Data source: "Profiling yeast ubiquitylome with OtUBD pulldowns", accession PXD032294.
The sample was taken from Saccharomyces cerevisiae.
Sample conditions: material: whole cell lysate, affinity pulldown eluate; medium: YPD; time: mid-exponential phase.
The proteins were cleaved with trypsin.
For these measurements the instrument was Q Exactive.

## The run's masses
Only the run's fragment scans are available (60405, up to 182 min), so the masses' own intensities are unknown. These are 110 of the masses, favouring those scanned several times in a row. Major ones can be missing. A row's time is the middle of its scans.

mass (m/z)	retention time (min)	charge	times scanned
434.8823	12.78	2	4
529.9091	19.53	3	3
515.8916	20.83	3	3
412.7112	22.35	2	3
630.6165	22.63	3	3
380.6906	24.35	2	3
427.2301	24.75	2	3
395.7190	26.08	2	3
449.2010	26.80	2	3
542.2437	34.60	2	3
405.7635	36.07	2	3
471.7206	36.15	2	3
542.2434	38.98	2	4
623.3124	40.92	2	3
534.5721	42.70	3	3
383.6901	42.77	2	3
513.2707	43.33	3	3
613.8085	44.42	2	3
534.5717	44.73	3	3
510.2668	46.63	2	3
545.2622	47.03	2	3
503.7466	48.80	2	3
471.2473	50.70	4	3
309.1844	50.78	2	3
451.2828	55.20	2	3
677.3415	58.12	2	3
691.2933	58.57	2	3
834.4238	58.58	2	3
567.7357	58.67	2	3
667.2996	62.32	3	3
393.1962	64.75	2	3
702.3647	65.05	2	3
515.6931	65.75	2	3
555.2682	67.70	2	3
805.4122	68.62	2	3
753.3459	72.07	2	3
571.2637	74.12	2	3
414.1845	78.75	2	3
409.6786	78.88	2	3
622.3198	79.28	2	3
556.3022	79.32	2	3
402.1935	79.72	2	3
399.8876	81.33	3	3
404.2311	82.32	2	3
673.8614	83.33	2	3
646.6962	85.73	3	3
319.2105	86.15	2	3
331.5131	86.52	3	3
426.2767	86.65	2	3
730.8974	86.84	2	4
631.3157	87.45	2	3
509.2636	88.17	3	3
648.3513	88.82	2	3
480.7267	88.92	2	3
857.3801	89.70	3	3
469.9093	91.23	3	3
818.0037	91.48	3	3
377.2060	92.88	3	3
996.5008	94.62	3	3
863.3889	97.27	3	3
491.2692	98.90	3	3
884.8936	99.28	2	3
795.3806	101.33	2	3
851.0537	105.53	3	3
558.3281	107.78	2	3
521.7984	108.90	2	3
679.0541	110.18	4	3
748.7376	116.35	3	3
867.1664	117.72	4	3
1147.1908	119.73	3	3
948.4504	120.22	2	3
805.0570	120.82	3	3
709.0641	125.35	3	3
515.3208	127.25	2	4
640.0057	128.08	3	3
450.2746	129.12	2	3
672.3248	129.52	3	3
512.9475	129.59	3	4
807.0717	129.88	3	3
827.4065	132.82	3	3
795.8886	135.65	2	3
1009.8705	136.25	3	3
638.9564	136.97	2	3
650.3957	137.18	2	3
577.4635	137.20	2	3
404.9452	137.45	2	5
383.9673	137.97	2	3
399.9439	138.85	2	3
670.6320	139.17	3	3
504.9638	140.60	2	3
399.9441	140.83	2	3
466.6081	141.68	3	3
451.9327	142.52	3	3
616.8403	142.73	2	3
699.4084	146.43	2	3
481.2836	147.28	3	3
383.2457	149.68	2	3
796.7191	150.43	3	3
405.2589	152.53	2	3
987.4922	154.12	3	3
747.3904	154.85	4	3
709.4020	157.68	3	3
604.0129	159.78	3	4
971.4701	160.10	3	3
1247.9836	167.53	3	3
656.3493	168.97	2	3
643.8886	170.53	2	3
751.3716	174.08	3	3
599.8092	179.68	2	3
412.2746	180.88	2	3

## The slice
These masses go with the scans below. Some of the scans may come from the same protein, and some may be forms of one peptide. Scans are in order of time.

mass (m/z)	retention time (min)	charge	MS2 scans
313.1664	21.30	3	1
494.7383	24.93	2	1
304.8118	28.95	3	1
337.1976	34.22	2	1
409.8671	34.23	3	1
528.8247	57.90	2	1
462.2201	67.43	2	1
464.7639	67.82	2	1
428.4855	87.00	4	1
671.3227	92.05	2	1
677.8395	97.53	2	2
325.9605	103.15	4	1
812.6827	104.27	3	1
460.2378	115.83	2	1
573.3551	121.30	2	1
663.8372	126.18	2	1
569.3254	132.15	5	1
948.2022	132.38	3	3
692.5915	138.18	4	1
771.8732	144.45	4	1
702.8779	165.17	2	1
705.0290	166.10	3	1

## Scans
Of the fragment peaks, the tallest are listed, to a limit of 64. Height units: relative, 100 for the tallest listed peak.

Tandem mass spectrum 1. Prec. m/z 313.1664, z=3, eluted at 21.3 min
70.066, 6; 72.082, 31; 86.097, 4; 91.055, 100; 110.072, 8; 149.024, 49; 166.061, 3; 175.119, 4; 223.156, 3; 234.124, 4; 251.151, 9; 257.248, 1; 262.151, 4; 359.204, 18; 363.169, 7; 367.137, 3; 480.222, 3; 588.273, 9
Fragment ions: y1 (175.12); y2 (262.15); y3 (359.20); y5 (588.27); y6(2+) (363.17); internal-HND (367.14); internal-LHND (480.22); immonium P (70.07); immonium V (72.08); immonium L/I (86.10); immonium H (110.07)
Best candidate: VLHNDPSR (secure, 99%)
Source protein: Actin-related protein 2 (ARP2, P32381)

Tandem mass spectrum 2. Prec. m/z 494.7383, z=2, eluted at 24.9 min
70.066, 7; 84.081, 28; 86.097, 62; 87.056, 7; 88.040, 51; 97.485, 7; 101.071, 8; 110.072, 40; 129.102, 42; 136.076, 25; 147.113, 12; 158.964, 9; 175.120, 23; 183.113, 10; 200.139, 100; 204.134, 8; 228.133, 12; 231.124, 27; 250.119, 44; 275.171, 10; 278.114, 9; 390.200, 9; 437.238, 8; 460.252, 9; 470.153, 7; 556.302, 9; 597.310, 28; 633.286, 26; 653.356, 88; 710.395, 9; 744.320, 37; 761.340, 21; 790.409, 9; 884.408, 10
Fragment ions: y1 (147.11); y2 (204.13); y3 (275.17); y4 (390.20); y6 (633.29); y7 (761.34); b2 (228.13); y1-H2O (129.10); y7-NH3 (744.32); a1 (87.06); a2 (200.14); immonium K-NH3 (84.08); immonium L/I (86.10); immonium D (88.04); immonium Q (101.07)
Best candidate: NLQNEDAGK (secure, 99%)
Source protein: Importin beta SMX1 (SXM1, Q04175)

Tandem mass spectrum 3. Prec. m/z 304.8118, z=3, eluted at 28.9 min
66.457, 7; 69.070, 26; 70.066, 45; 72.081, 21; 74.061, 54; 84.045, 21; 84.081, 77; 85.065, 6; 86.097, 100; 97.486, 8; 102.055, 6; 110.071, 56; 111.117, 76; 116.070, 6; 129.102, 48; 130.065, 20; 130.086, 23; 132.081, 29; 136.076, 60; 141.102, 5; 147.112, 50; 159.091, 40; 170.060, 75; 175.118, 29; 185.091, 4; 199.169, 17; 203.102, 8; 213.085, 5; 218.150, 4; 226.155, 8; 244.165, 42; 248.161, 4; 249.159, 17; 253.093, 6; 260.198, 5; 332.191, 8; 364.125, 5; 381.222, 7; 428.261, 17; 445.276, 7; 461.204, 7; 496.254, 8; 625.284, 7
Fragment ions: y1 (147.11); y1(2+) (74.06); y2 (244.17); y3 (381.22); y4 (496.25); y5 (625.28); y1-H2O (129.10); y1-NH3 (130.09); y2-H2O (226.16); immonium P (70.07); immonium E-H2O (84.05); immonium K-NH3 (84.08); immonium E (102.06); immonium H (110.07); immonium W (159.09)
Best candidate: WTEDHPK (secure, 99%)
Source protein: GPI-anchor transamidase (GPI8, P49018)

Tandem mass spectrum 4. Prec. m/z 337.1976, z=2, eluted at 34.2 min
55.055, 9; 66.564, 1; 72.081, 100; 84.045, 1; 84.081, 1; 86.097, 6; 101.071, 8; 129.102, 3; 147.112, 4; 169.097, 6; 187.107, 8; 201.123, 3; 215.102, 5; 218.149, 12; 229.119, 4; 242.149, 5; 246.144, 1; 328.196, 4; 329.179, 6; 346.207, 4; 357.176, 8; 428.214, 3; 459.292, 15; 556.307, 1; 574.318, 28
Fragment ions: y1 (147.11); y2 (218.15); y4 (346.21); y5 (459.29); b2 (215.10); y1-H2O (129.10); y2-NH3 (201.12); y4-H2O (328.20); y4-NH3 (329.18); a2 (187.11); internal-LGA (242.15); immonium V (72.08); immonium K-NH3 (84.08); immonium L/I (86.10)
Best candidate: DVLGAAK (probable, 90%)
Source protein: ATP-dependent RNA helicase HAS1 (HAS1, Q03532)

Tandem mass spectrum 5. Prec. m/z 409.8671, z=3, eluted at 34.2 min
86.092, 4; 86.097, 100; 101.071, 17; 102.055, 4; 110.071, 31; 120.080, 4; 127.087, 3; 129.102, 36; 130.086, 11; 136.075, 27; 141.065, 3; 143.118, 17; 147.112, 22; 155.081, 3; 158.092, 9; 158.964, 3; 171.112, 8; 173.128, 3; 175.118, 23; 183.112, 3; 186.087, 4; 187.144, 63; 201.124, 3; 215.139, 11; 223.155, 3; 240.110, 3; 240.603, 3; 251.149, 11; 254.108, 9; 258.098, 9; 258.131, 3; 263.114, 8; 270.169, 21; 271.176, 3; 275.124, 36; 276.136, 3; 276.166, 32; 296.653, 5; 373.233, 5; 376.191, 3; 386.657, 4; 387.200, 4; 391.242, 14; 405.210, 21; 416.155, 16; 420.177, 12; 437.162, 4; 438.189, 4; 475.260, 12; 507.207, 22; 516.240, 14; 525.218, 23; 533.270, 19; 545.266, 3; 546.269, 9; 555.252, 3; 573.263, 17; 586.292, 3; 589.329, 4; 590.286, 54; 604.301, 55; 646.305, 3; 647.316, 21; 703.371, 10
Fragment ions: y1 (175.12); y2 (276.17); y3 (405.21); y4 (533.27); y5 (590.29); y6 (703.37); b2 (275.12); b3 (438.19); b4 (525.22); b4(2+) (263.11); y1-NH3 (158.09); y3-H2O (387.20); y4-NH3 (516.24); y4-H2O(2+) (258.13); y5-NH3 (573.26); b3-H2O (420.18); b4-H2O (507.21); b4-H2O(2+) (254.11); internal-LG-CO (143.12); internal-LG (171.11); internal-SL-CO (173.13); internal-SL-H2O (183.11); internal-GQ (186.09); internal-SL (201.12); immonium L/I (86.10); immonium Q (101.07); immonium E (102.06); immonium H (110.07); immonium Y (136.08)
Best candidate: HHYSLGQETR (secure, 99%)
Source protein: IME2-dependent-signaling protein (IDS2, P46958)

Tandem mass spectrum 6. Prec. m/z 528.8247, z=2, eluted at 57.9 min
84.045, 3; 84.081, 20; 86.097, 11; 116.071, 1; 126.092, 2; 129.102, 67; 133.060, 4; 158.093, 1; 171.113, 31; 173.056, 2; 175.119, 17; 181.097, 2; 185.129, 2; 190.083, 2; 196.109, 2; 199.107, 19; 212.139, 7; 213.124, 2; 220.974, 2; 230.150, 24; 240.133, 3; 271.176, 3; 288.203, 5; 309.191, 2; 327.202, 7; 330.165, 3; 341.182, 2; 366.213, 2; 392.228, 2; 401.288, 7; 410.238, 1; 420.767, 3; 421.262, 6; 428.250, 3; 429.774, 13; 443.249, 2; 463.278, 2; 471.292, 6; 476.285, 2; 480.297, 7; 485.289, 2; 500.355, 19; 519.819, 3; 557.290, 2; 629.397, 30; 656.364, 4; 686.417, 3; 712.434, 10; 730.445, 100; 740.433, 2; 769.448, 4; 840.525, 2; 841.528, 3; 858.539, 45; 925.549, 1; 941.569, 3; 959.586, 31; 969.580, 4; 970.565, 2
Fragment ions: y1 (175.12); y2 (288.20); y3 (401.29); y4 (500.36); y5 (629.40); y6 (730.45); y7 (858.54); y7(2+) (429.77); y8 (959.59); y8(2+) (480.30); b2 (199.11); b3 (327.20); b4 (428.25); b5 (557.29); b6 (656.36); b7 (769.45); y1-NH3 (158.09); y2-NH3 (271.18); y6-H2O (712.43); y7-H2O (840.53); y7-H2O(2+) (420.77); y7-NH3(2+) (421.26); y8-H2O (941.57); y8-H2O(2+) (471.29); b2-H2O (181.10); b3-H2O (309.19); b4-H2O (410.24); a2 (171.11); parent-H2O(2+) (519.82); internal-TK-H2O (212.14); internal-TK (230.15); internal-TEV (330.17); internal-TEVI (443.25); immonium E-H2O (84.05); immonium K-NH3 (84.08); immonium L/I (86.10)
Best candidate: PTKTEVIIR (secure, 99%)
Source protein: Small ribosomal subunit protein uS3 (RPS3, P05750)

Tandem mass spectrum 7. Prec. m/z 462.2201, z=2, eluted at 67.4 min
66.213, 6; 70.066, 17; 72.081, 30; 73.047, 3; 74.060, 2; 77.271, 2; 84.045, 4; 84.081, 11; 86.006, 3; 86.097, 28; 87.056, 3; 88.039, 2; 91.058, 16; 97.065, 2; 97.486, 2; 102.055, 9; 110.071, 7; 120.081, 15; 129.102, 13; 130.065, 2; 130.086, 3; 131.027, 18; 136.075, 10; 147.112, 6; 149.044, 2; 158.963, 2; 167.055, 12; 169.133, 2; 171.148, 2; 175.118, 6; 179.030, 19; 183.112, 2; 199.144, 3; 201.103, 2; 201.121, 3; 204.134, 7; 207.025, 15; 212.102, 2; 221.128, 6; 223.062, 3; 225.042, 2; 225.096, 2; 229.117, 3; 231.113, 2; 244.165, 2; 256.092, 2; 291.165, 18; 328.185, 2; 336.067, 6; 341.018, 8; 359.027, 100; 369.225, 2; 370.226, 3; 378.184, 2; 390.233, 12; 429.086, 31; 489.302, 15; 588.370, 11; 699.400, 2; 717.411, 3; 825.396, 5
Fragment ions: y1 (147.11); y2 (204.13); y3 (291.17); y4 (390.23); y5 (489.30); y6 (588.37); y7 (717.41); b2 (207.03); b3 (336.07); y1-H2O (129.10); y1-NH3 (130.09); y7-H2O (699.40); a2 (179.03); internal-EVV (328.19); immonium V (72.08); immonium E-H2O (84.05); immonium K-NH3 (84.08); immonium E (102.06)
Best candidate: GC[+45.9877]EVVVSGK (secure, 99%)
Source protein: Small ribosomal subunit protein uS3 (RPS3, P05750)

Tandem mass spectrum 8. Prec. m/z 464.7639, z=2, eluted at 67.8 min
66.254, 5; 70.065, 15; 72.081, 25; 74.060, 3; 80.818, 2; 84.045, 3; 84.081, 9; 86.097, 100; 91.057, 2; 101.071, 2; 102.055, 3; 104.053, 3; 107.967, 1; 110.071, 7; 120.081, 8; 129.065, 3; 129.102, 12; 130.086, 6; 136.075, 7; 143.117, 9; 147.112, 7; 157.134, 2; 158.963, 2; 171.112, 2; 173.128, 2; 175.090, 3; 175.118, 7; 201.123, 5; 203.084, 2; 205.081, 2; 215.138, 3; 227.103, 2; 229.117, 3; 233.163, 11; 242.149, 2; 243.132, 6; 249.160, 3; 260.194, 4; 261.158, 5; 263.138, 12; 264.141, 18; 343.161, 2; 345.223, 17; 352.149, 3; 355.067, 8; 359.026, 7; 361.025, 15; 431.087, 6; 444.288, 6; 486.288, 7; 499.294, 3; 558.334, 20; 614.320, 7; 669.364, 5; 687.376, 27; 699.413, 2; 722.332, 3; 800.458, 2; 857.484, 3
Fragment ions: y1 (175.12); y3 (345.22); y4 (444.29); y5 (558.33); y6 (687.38); y7 (800.46); y8 (857.48); b2 (129.07); b3 (242.15); y6-H2O (669.36); a2 (101.07); internal-GI-CO (143.12); internal-GI (171.11); internal-IE-CO (215.14); internal-IE (243.13); internal-ENV (343.16); immonium V (72.08); immonium E-H2O (84.05); immonium L/I (86.10); immonium E (102.06)
Best candidate: AGIENVGIR (secure, 99%)
Source protein: Phospholipase D1 (SPO14, P36126)

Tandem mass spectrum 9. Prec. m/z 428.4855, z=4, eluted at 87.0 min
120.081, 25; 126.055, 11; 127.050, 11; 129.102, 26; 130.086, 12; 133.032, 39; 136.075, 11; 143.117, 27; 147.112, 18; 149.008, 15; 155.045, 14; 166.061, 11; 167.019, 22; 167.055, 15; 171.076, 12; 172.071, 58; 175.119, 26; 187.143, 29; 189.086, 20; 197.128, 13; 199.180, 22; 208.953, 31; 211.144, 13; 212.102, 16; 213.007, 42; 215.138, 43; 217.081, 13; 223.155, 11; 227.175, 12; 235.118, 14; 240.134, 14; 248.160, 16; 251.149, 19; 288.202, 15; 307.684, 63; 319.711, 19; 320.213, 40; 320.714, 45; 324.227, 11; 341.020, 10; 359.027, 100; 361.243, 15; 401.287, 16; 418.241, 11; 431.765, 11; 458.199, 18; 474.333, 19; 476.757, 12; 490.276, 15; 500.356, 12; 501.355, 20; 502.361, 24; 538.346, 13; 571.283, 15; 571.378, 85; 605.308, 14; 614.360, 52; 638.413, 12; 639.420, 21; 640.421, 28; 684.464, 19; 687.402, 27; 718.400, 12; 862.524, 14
Fragment ions: y1 (175.12); y2 (288.20); y3 (401.29); y4 (538.35); y7 (862.52); y7(2+) (431.77)
Best candidate: HSM[+15.9949]LNLHPNIHIIR (probable, 90%)
Source protein: Phospholipase D1 (SPO14, P36126)

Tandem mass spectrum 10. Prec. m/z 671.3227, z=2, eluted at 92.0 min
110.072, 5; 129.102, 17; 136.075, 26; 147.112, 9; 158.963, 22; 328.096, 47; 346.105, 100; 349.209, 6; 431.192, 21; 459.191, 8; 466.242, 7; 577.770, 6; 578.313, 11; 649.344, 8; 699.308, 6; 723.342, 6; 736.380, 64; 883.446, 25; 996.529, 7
Fragment ions: y1 (147.11); y3 (349.21); y5 (578.31); y6 (649.34); y7 (736.38); y8 (883.45); y9 (996.53); b3 (346.11); b4 (459.19); y1-H2O (129.10); b3-H2O (328.10); a4 (431.19)
Best candidate: [-17.0265]-QSM[+15.9949]LFSATQTTK (secure, 99%)
Source protein: ATP-dependent RNA helicase HAS1 (HAS1, Q03532)

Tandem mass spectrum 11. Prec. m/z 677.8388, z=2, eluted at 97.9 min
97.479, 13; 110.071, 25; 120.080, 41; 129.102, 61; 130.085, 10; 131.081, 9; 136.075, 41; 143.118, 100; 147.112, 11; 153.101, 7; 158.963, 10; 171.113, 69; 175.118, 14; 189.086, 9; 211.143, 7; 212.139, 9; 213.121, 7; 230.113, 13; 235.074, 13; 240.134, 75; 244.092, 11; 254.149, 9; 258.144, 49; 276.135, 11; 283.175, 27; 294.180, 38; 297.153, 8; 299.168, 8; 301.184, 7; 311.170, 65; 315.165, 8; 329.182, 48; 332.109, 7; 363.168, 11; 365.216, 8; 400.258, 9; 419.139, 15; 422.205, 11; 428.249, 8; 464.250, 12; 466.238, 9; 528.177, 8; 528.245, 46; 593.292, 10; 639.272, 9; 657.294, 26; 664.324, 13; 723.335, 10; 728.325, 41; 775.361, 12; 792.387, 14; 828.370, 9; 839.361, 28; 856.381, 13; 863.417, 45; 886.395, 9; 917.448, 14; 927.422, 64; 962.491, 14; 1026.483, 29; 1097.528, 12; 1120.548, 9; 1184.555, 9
Fragment ions: y2 (294.18); y4 (528.25); y5 (657.29); y6 (728.33); y7 (856.38); y8 (927.42); y9 (1026.48); y10 (1097.53); y11 (1184.56); b2 (171.11); b3 (258.14); b4 (329.18); b5 (428.25); y4-CH4SO (464.25); y5-CH4SO (593.29); y5-H2O (639.27); y6-CH4SO (664.32); y7-CH4SO (792.39); y7-NH3 (839.36); y8-CH4SO (863.42); y9-CH4SO (962.49); b2-H2O (153.10); b3-H2O (240.13); b4-H2O (311.17); a2 (143.12); a4 (301.18); internal-SM[+15.9949] (235.07); internal-M[+15.9949]K (276.14); internal-VAQ (299.17); internal-SM[+15.9949]K (363.17); immonium F (120.08)
Best candidate: GLSAVAQAESM[+15.9949]KF (secure, 99%)
Source protein: Small ribosomal subunit protein uS3 (RPS3, P05750)

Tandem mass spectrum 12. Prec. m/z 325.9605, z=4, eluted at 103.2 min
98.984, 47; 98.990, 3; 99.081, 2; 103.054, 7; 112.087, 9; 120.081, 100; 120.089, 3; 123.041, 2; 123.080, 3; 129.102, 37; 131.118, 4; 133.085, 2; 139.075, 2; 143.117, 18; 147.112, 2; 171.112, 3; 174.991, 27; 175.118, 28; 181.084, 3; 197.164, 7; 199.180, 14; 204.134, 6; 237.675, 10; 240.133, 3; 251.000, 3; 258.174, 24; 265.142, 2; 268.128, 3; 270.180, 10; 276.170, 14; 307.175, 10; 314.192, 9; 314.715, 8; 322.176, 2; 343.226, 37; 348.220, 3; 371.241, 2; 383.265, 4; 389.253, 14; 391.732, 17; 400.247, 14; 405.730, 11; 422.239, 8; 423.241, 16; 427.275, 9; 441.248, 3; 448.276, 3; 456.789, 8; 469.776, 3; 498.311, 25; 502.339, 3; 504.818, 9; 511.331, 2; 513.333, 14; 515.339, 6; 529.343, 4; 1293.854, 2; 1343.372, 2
Fragment ions: y1 (175.12); y4 (515.34); y4(2+) (258.17); y5(2+) (314.72); y6(2+) (343.23); y7(2+) (400.25); y8(2+) (456.79); y9(2+) (513.33); b2 (276.17); b3 (389.25); b4 (502.34); y2-NH3 (314.19); y3-NH3 (427.28); y4-NH3 (498.31); y7-NH3(2+) (391.73); y8-NH3(2+) (448.28); y9-NH3(2+) (504.82); b3-H2O (371.24); internal-GL-CO (143.12); internal-GL (171.11); immonium R-NH3 (112.09); immonium F (120.08)
Best candidate: FKLLNGLAIRR (secure, 99%)
Source protein: Small ribosomal subunit protein uS3 (RPS3, P05750)

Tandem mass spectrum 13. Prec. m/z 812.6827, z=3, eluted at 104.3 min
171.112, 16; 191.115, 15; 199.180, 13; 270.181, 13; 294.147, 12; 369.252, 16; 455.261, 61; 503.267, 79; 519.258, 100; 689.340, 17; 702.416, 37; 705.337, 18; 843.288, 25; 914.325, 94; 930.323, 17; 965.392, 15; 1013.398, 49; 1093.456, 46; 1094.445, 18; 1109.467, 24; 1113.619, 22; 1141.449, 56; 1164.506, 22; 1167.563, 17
Fragment ions: y2 (294.15); y4 (519.26); y5 (705.34); y9 (1109.47); b8 (843.29); b9 (914.33); b10 (1013.40); b11 (1141.45); y4-CH4SO (455.26); internal-AV (171.11)
Best candidate: AEDGHDSMAVQIADSSDWPQM[+15.9949]K via the M+2 peak (probable, 90%)
Source protein: Diphosphomevalonate decarboxylase (MVD1, P32377)

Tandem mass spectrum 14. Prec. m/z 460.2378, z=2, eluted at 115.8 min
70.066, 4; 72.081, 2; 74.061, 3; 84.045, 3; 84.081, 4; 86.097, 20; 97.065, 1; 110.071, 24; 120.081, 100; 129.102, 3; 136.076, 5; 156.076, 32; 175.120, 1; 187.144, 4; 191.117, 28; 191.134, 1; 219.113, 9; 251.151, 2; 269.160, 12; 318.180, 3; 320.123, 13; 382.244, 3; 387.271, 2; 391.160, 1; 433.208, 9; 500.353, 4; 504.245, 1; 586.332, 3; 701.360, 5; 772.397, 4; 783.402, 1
Fragment ions: y1 (156.08); y2 (269.16); y3 (382.24); y5 (586.33); y6 (701.36); y7 (772.40); b2 (219.11); b4 (391.16); y2-H2O (251.15); a2 (191.12); internal-GFL (318.18); internal-DGF (320.12); internal-DGFL (433.21); immonium L/I (86.10); immonium H (110.07); immonium F (120.08)
Best candidate: FADGFLIH (secure, 99%)
Source protein: Small ribosomal subunit protein uS3 (RPS3, P05750)

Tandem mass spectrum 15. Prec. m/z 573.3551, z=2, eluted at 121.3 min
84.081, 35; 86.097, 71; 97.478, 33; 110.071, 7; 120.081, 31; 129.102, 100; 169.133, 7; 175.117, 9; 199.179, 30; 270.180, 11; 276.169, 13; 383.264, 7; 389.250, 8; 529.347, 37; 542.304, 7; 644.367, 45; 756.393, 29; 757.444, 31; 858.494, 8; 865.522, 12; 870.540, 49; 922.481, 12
Relative to scan 12, this peptide measures about 155.12 Da lighter. Shared peaks include scan 12's b2, b3 and y1.
Fragment ions: y1 (175.12); y5 (529.35); y6 (644.37); y7 (757.44); y8 (870.54); b2 (276.17); b3 (389.25); b8 (858.49); immonium K-NH3 (84.08); immonium L/I (86.10); immonium F (120.08)
Best candidate: FKLLN[+0.9840]GLAIR (secure, 98%)
Source protein: Small ribosomal subunit protein uS3 (RPS3, P05750)

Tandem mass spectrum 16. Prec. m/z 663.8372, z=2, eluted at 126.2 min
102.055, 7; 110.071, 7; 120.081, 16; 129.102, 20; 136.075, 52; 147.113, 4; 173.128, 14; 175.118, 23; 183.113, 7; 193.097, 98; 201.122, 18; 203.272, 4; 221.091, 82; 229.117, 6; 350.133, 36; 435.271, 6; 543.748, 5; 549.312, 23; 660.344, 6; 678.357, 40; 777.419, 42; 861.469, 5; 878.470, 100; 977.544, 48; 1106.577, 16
Fragment ions: y1 (175.12); y3 (435.27); y4 (549.31); y5 (678.36); y6 (777.42); y7 (878.47); y8 (977.54); y9 (1106.58); b2 (221.09); b3 (350.13); y5-H2O (660.34); a2 (193.10); internal-VT-CO (173.13); internal-VT-H2O (183.11); internal-VT (201.12); internal-EV (229.12); immonium E (102.06); immonium F (120.08); immonium Y (136.08)
Best candidate: GYEVTVENFIR (secure, 99%)
Source protein: GPI-anchor transamidase (GPI8, P49018)

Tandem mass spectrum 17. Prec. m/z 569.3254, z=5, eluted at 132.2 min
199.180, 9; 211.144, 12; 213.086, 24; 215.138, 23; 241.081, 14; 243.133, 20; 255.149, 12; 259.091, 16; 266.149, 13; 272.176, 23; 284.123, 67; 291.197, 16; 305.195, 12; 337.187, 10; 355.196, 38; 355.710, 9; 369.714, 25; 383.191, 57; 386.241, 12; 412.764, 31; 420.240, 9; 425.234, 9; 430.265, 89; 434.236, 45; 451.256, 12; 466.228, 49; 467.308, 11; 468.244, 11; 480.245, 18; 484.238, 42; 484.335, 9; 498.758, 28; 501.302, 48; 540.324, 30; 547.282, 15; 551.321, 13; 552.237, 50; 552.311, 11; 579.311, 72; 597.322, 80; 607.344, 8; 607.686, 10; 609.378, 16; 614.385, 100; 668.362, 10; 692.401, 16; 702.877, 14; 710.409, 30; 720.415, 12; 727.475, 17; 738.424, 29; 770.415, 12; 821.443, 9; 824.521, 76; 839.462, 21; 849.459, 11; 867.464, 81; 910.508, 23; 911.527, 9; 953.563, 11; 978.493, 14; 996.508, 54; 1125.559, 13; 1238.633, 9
Fragment ions: y4 (430.27); y5 (501.30); y6 (614.39); y7 (727.48); y8 (824.52); y8(2+) (412.76); y9 (953.56); y11-H2O(2+) (597.32); b6-NH3 (551.32); internal-PDA (284.12); internal-EPK-H2O (337.19); internal-EPK (355.20); internal-PDAV (383.19); internal-EPKE (484.24)
Best candidate: TGPKALPDAVTIIEPKEEEPILAPSVK (uncertain, 60%) / something unlisted (uncertain, 40%)
Source protein: Small ribosomal subunit protein uS3 (RPS3, P05750), if the peptide is right

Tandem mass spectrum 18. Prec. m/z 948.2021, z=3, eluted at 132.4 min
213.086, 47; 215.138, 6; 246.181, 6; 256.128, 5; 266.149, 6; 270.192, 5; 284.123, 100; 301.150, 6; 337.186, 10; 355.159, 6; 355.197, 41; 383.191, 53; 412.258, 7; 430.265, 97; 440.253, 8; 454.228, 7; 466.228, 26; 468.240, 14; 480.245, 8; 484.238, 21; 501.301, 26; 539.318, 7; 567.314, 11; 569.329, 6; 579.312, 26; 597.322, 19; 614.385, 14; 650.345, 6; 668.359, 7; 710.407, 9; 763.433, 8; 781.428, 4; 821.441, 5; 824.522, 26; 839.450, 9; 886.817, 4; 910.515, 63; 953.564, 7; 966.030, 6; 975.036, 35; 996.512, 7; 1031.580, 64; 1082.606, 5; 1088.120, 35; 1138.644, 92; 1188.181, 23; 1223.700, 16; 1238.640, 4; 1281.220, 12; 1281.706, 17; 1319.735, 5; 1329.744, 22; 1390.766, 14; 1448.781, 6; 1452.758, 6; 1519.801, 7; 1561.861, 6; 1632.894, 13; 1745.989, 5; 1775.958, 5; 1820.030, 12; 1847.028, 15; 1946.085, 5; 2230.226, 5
Fragment ions: y2 (246.18); y4 (430.27); y5 (501.30); y6 (614.39); y8 (824.52); y9 (953.56); y10 (1082.61); b3 (256.13); y4-H2O (412.26); y11-H2O(2+) (597.32)
Best candidate: TGPKALPDAVTIIEPKEEEPILAPSVK (probable, 90%)
Source protein: Small ribosomal subunit protein uS3 (RPS3, P05750)

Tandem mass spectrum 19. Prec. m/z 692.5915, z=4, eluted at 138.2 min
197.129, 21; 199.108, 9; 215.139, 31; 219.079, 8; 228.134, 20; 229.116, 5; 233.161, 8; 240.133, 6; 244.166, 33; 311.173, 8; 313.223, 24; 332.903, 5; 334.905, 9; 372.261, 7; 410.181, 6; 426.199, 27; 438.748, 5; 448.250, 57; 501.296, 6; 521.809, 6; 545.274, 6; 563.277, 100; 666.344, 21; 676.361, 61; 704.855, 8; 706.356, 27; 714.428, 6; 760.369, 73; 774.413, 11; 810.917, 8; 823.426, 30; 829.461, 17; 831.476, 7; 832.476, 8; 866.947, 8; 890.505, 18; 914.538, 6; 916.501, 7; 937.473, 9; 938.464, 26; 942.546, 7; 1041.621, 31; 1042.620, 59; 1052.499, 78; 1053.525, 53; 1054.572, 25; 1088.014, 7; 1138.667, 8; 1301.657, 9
Fragment ions: y4 (448.25); y5 (563.28); y6 (676.36); y7 (823.43); y8 (938.46); y9 (1052.50); b2 (219.08); b14(2+) (760.37); internal-PV (197.13); internal-ID (229.12); internal-PVN (311.17); internal-PVND (426.20)
Best candidate: AM[+15.9949]KFADGFLIHSGQPVNDFIDTATR (probable, 90%)
Source protein: Small ribosomal subunit protein uS3 (RPS3, P05750)

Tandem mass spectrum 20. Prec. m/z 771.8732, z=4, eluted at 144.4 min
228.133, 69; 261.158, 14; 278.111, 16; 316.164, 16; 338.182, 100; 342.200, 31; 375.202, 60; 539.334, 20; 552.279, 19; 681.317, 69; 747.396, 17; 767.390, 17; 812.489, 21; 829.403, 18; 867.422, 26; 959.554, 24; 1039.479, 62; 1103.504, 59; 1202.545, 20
Fragment ions: y2 (338.18); y4 (552.28); y5 (681.32); y7 (867.42); y9 (1039.48); y10 (1202.55); b2 (228.13); b3 (375.20); y19-NH3(2+) (1103.50); internal-LF (261.16); internal-IDL (342.20)
Best candidate: NLFPGSVFNNKDHAIDLYGDSVEVDYR (probable, 90%)
Source protein: GPI-anchor transamidase (GPI8, P49018)

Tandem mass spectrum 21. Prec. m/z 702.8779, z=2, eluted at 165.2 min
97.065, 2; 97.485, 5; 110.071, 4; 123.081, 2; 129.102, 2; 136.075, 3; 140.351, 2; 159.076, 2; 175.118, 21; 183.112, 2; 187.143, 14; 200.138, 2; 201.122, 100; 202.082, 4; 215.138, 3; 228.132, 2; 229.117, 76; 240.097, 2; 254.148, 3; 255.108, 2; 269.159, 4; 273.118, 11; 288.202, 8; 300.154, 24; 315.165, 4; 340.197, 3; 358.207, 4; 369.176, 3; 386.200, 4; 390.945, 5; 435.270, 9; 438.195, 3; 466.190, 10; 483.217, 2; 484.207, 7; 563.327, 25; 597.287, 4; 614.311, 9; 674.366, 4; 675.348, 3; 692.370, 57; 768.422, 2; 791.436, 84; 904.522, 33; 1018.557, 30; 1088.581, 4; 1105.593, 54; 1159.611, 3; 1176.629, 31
Fragment ions: y1 (175.12); y2 (288.20); y3 (435.27); y4 (563.33); y5 (692.37); y6 (791.44); y7 (904.52); y8 (1018.56); y9 (1105.59); y10 (1176.63); b2 (229.12); b3 (300.15); b6 (614.31); y5-NH3 (675.35); y10-NH3 (1159.61); b4-H2O (369.18); b5-H2O (483.22); b6-NH3 (597.29); a2 (201.12); internal-AS (159.08); internal-NL-CO (200.14); internal-SN (202.08); internal-NL (228.13); internal-ASN-H2O (255.11); internal-ASN (273.12); internal-SNL (315.17); internal-LASN (386.20)
Best candidate: DLASNLVEQFLR (secure, 99%)
Source protein: Importin beta SMX1 (SXM1, Q04175)

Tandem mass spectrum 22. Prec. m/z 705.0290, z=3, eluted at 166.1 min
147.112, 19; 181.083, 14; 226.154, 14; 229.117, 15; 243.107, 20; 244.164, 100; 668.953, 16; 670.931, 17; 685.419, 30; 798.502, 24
Fragment ions: y1 (147.11); y2 (244.16); y6 (685.42); y7 (798.50); b2 (243.11); y2-H2O (226.15); internal-LD (229.12)
Best candidate: NQELDDGSLDDLLSQIIPK (probable, 90%)
Source protein: Phospholipase D1 (SPO14, P36126)

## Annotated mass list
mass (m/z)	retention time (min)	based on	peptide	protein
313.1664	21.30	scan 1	VLHNDPSR	ARP2
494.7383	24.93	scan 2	NLQNEDAGK	SXM1
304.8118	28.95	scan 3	WTEDHPK	GPI8
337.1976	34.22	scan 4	DVLGAAK	HAS1
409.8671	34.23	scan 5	HHYSLGQETR	IDS2
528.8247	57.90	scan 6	PTKTEVIIR	RPS3
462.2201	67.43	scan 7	GC[+45.9877]EVVVSGK	RPS3
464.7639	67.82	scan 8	AGIENVGIR	SPO14
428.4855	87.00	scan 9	HSM[+15.9949]LNLHPNIHIIR	SPO14
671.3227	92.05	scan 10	[-17.0265]-QSM[+15.9949]LFSATQTTK	HAS1
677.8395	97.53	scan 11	GLSAVAQAESM[+15.9949]KF	RPS3
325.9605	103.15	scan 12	FKLLNGLAIRR	RPS3
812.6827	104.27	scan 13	AEDGHDSMAVQIADSSDWPQM[+15.9949]K via the M+2 peak	MVD1
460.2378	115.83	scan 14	FADGFLIH	RPS3
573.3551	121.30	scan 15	FKLLN[+0.9840]GLAIR	RPS3
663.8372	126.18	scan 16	GYEVTVENFIR	GPI8
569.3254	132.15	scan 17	TGPKALPDAVTIIEPKEEEPILAPSVK (uncertain)	RPS3, if the peptide is right
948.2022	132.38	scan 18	TGPKALPDAVTIIEPKEEEPILAPSVK	RPS3
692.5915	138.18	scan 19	AM[+15.9949]KFADGFLIHSGQPVNDFIDTATR	RPS3
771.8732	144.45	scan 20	NLFPGSVFNNKDHAIDLYGDSVEVDYR	GPI8
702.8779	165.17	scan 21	DLASNLVEQFLR	SXM1
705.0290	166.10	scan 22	NQELDDGSLDDLLSQIIPK	SPO14

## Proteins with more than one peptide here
- Scans 2 and 21: 2 peptides of Importin beta SMX1 (SXM1, Q04175). These scans cover residues 575-586 and 910-918 of its 944 residues.
- Scans 3, 16 and 20: 3 peptides of GPI-anchor transamidase (GPI8, P49018). These scans cover residues 89-126 and 132-138 of its 411 residues.
- Scans 4 and 10: 2 peptides of ATP-dependent RNA helicase HAS1 (HAS1, Q03532). These scans cover residues 81-87 and 223-234 of its 505 residues.
- Scans 6, 7, 11, 12, 14, 15, 18 and 19: 8 peptides of Small ribosomal subunit protein uS3 (RPS3, P05750). These scans cover residues 43-51, 95-117, 133-141, 149-173 and 197-223 of its 240 residues. Scan 17 may belong here too.
- Scans 8, 9 and 22: 3 peptides of Phospholipase D1 (SPO14, P36126). These scans cover residues 768-781, 1297-1305 and 1483-1501 of its 1683 residues.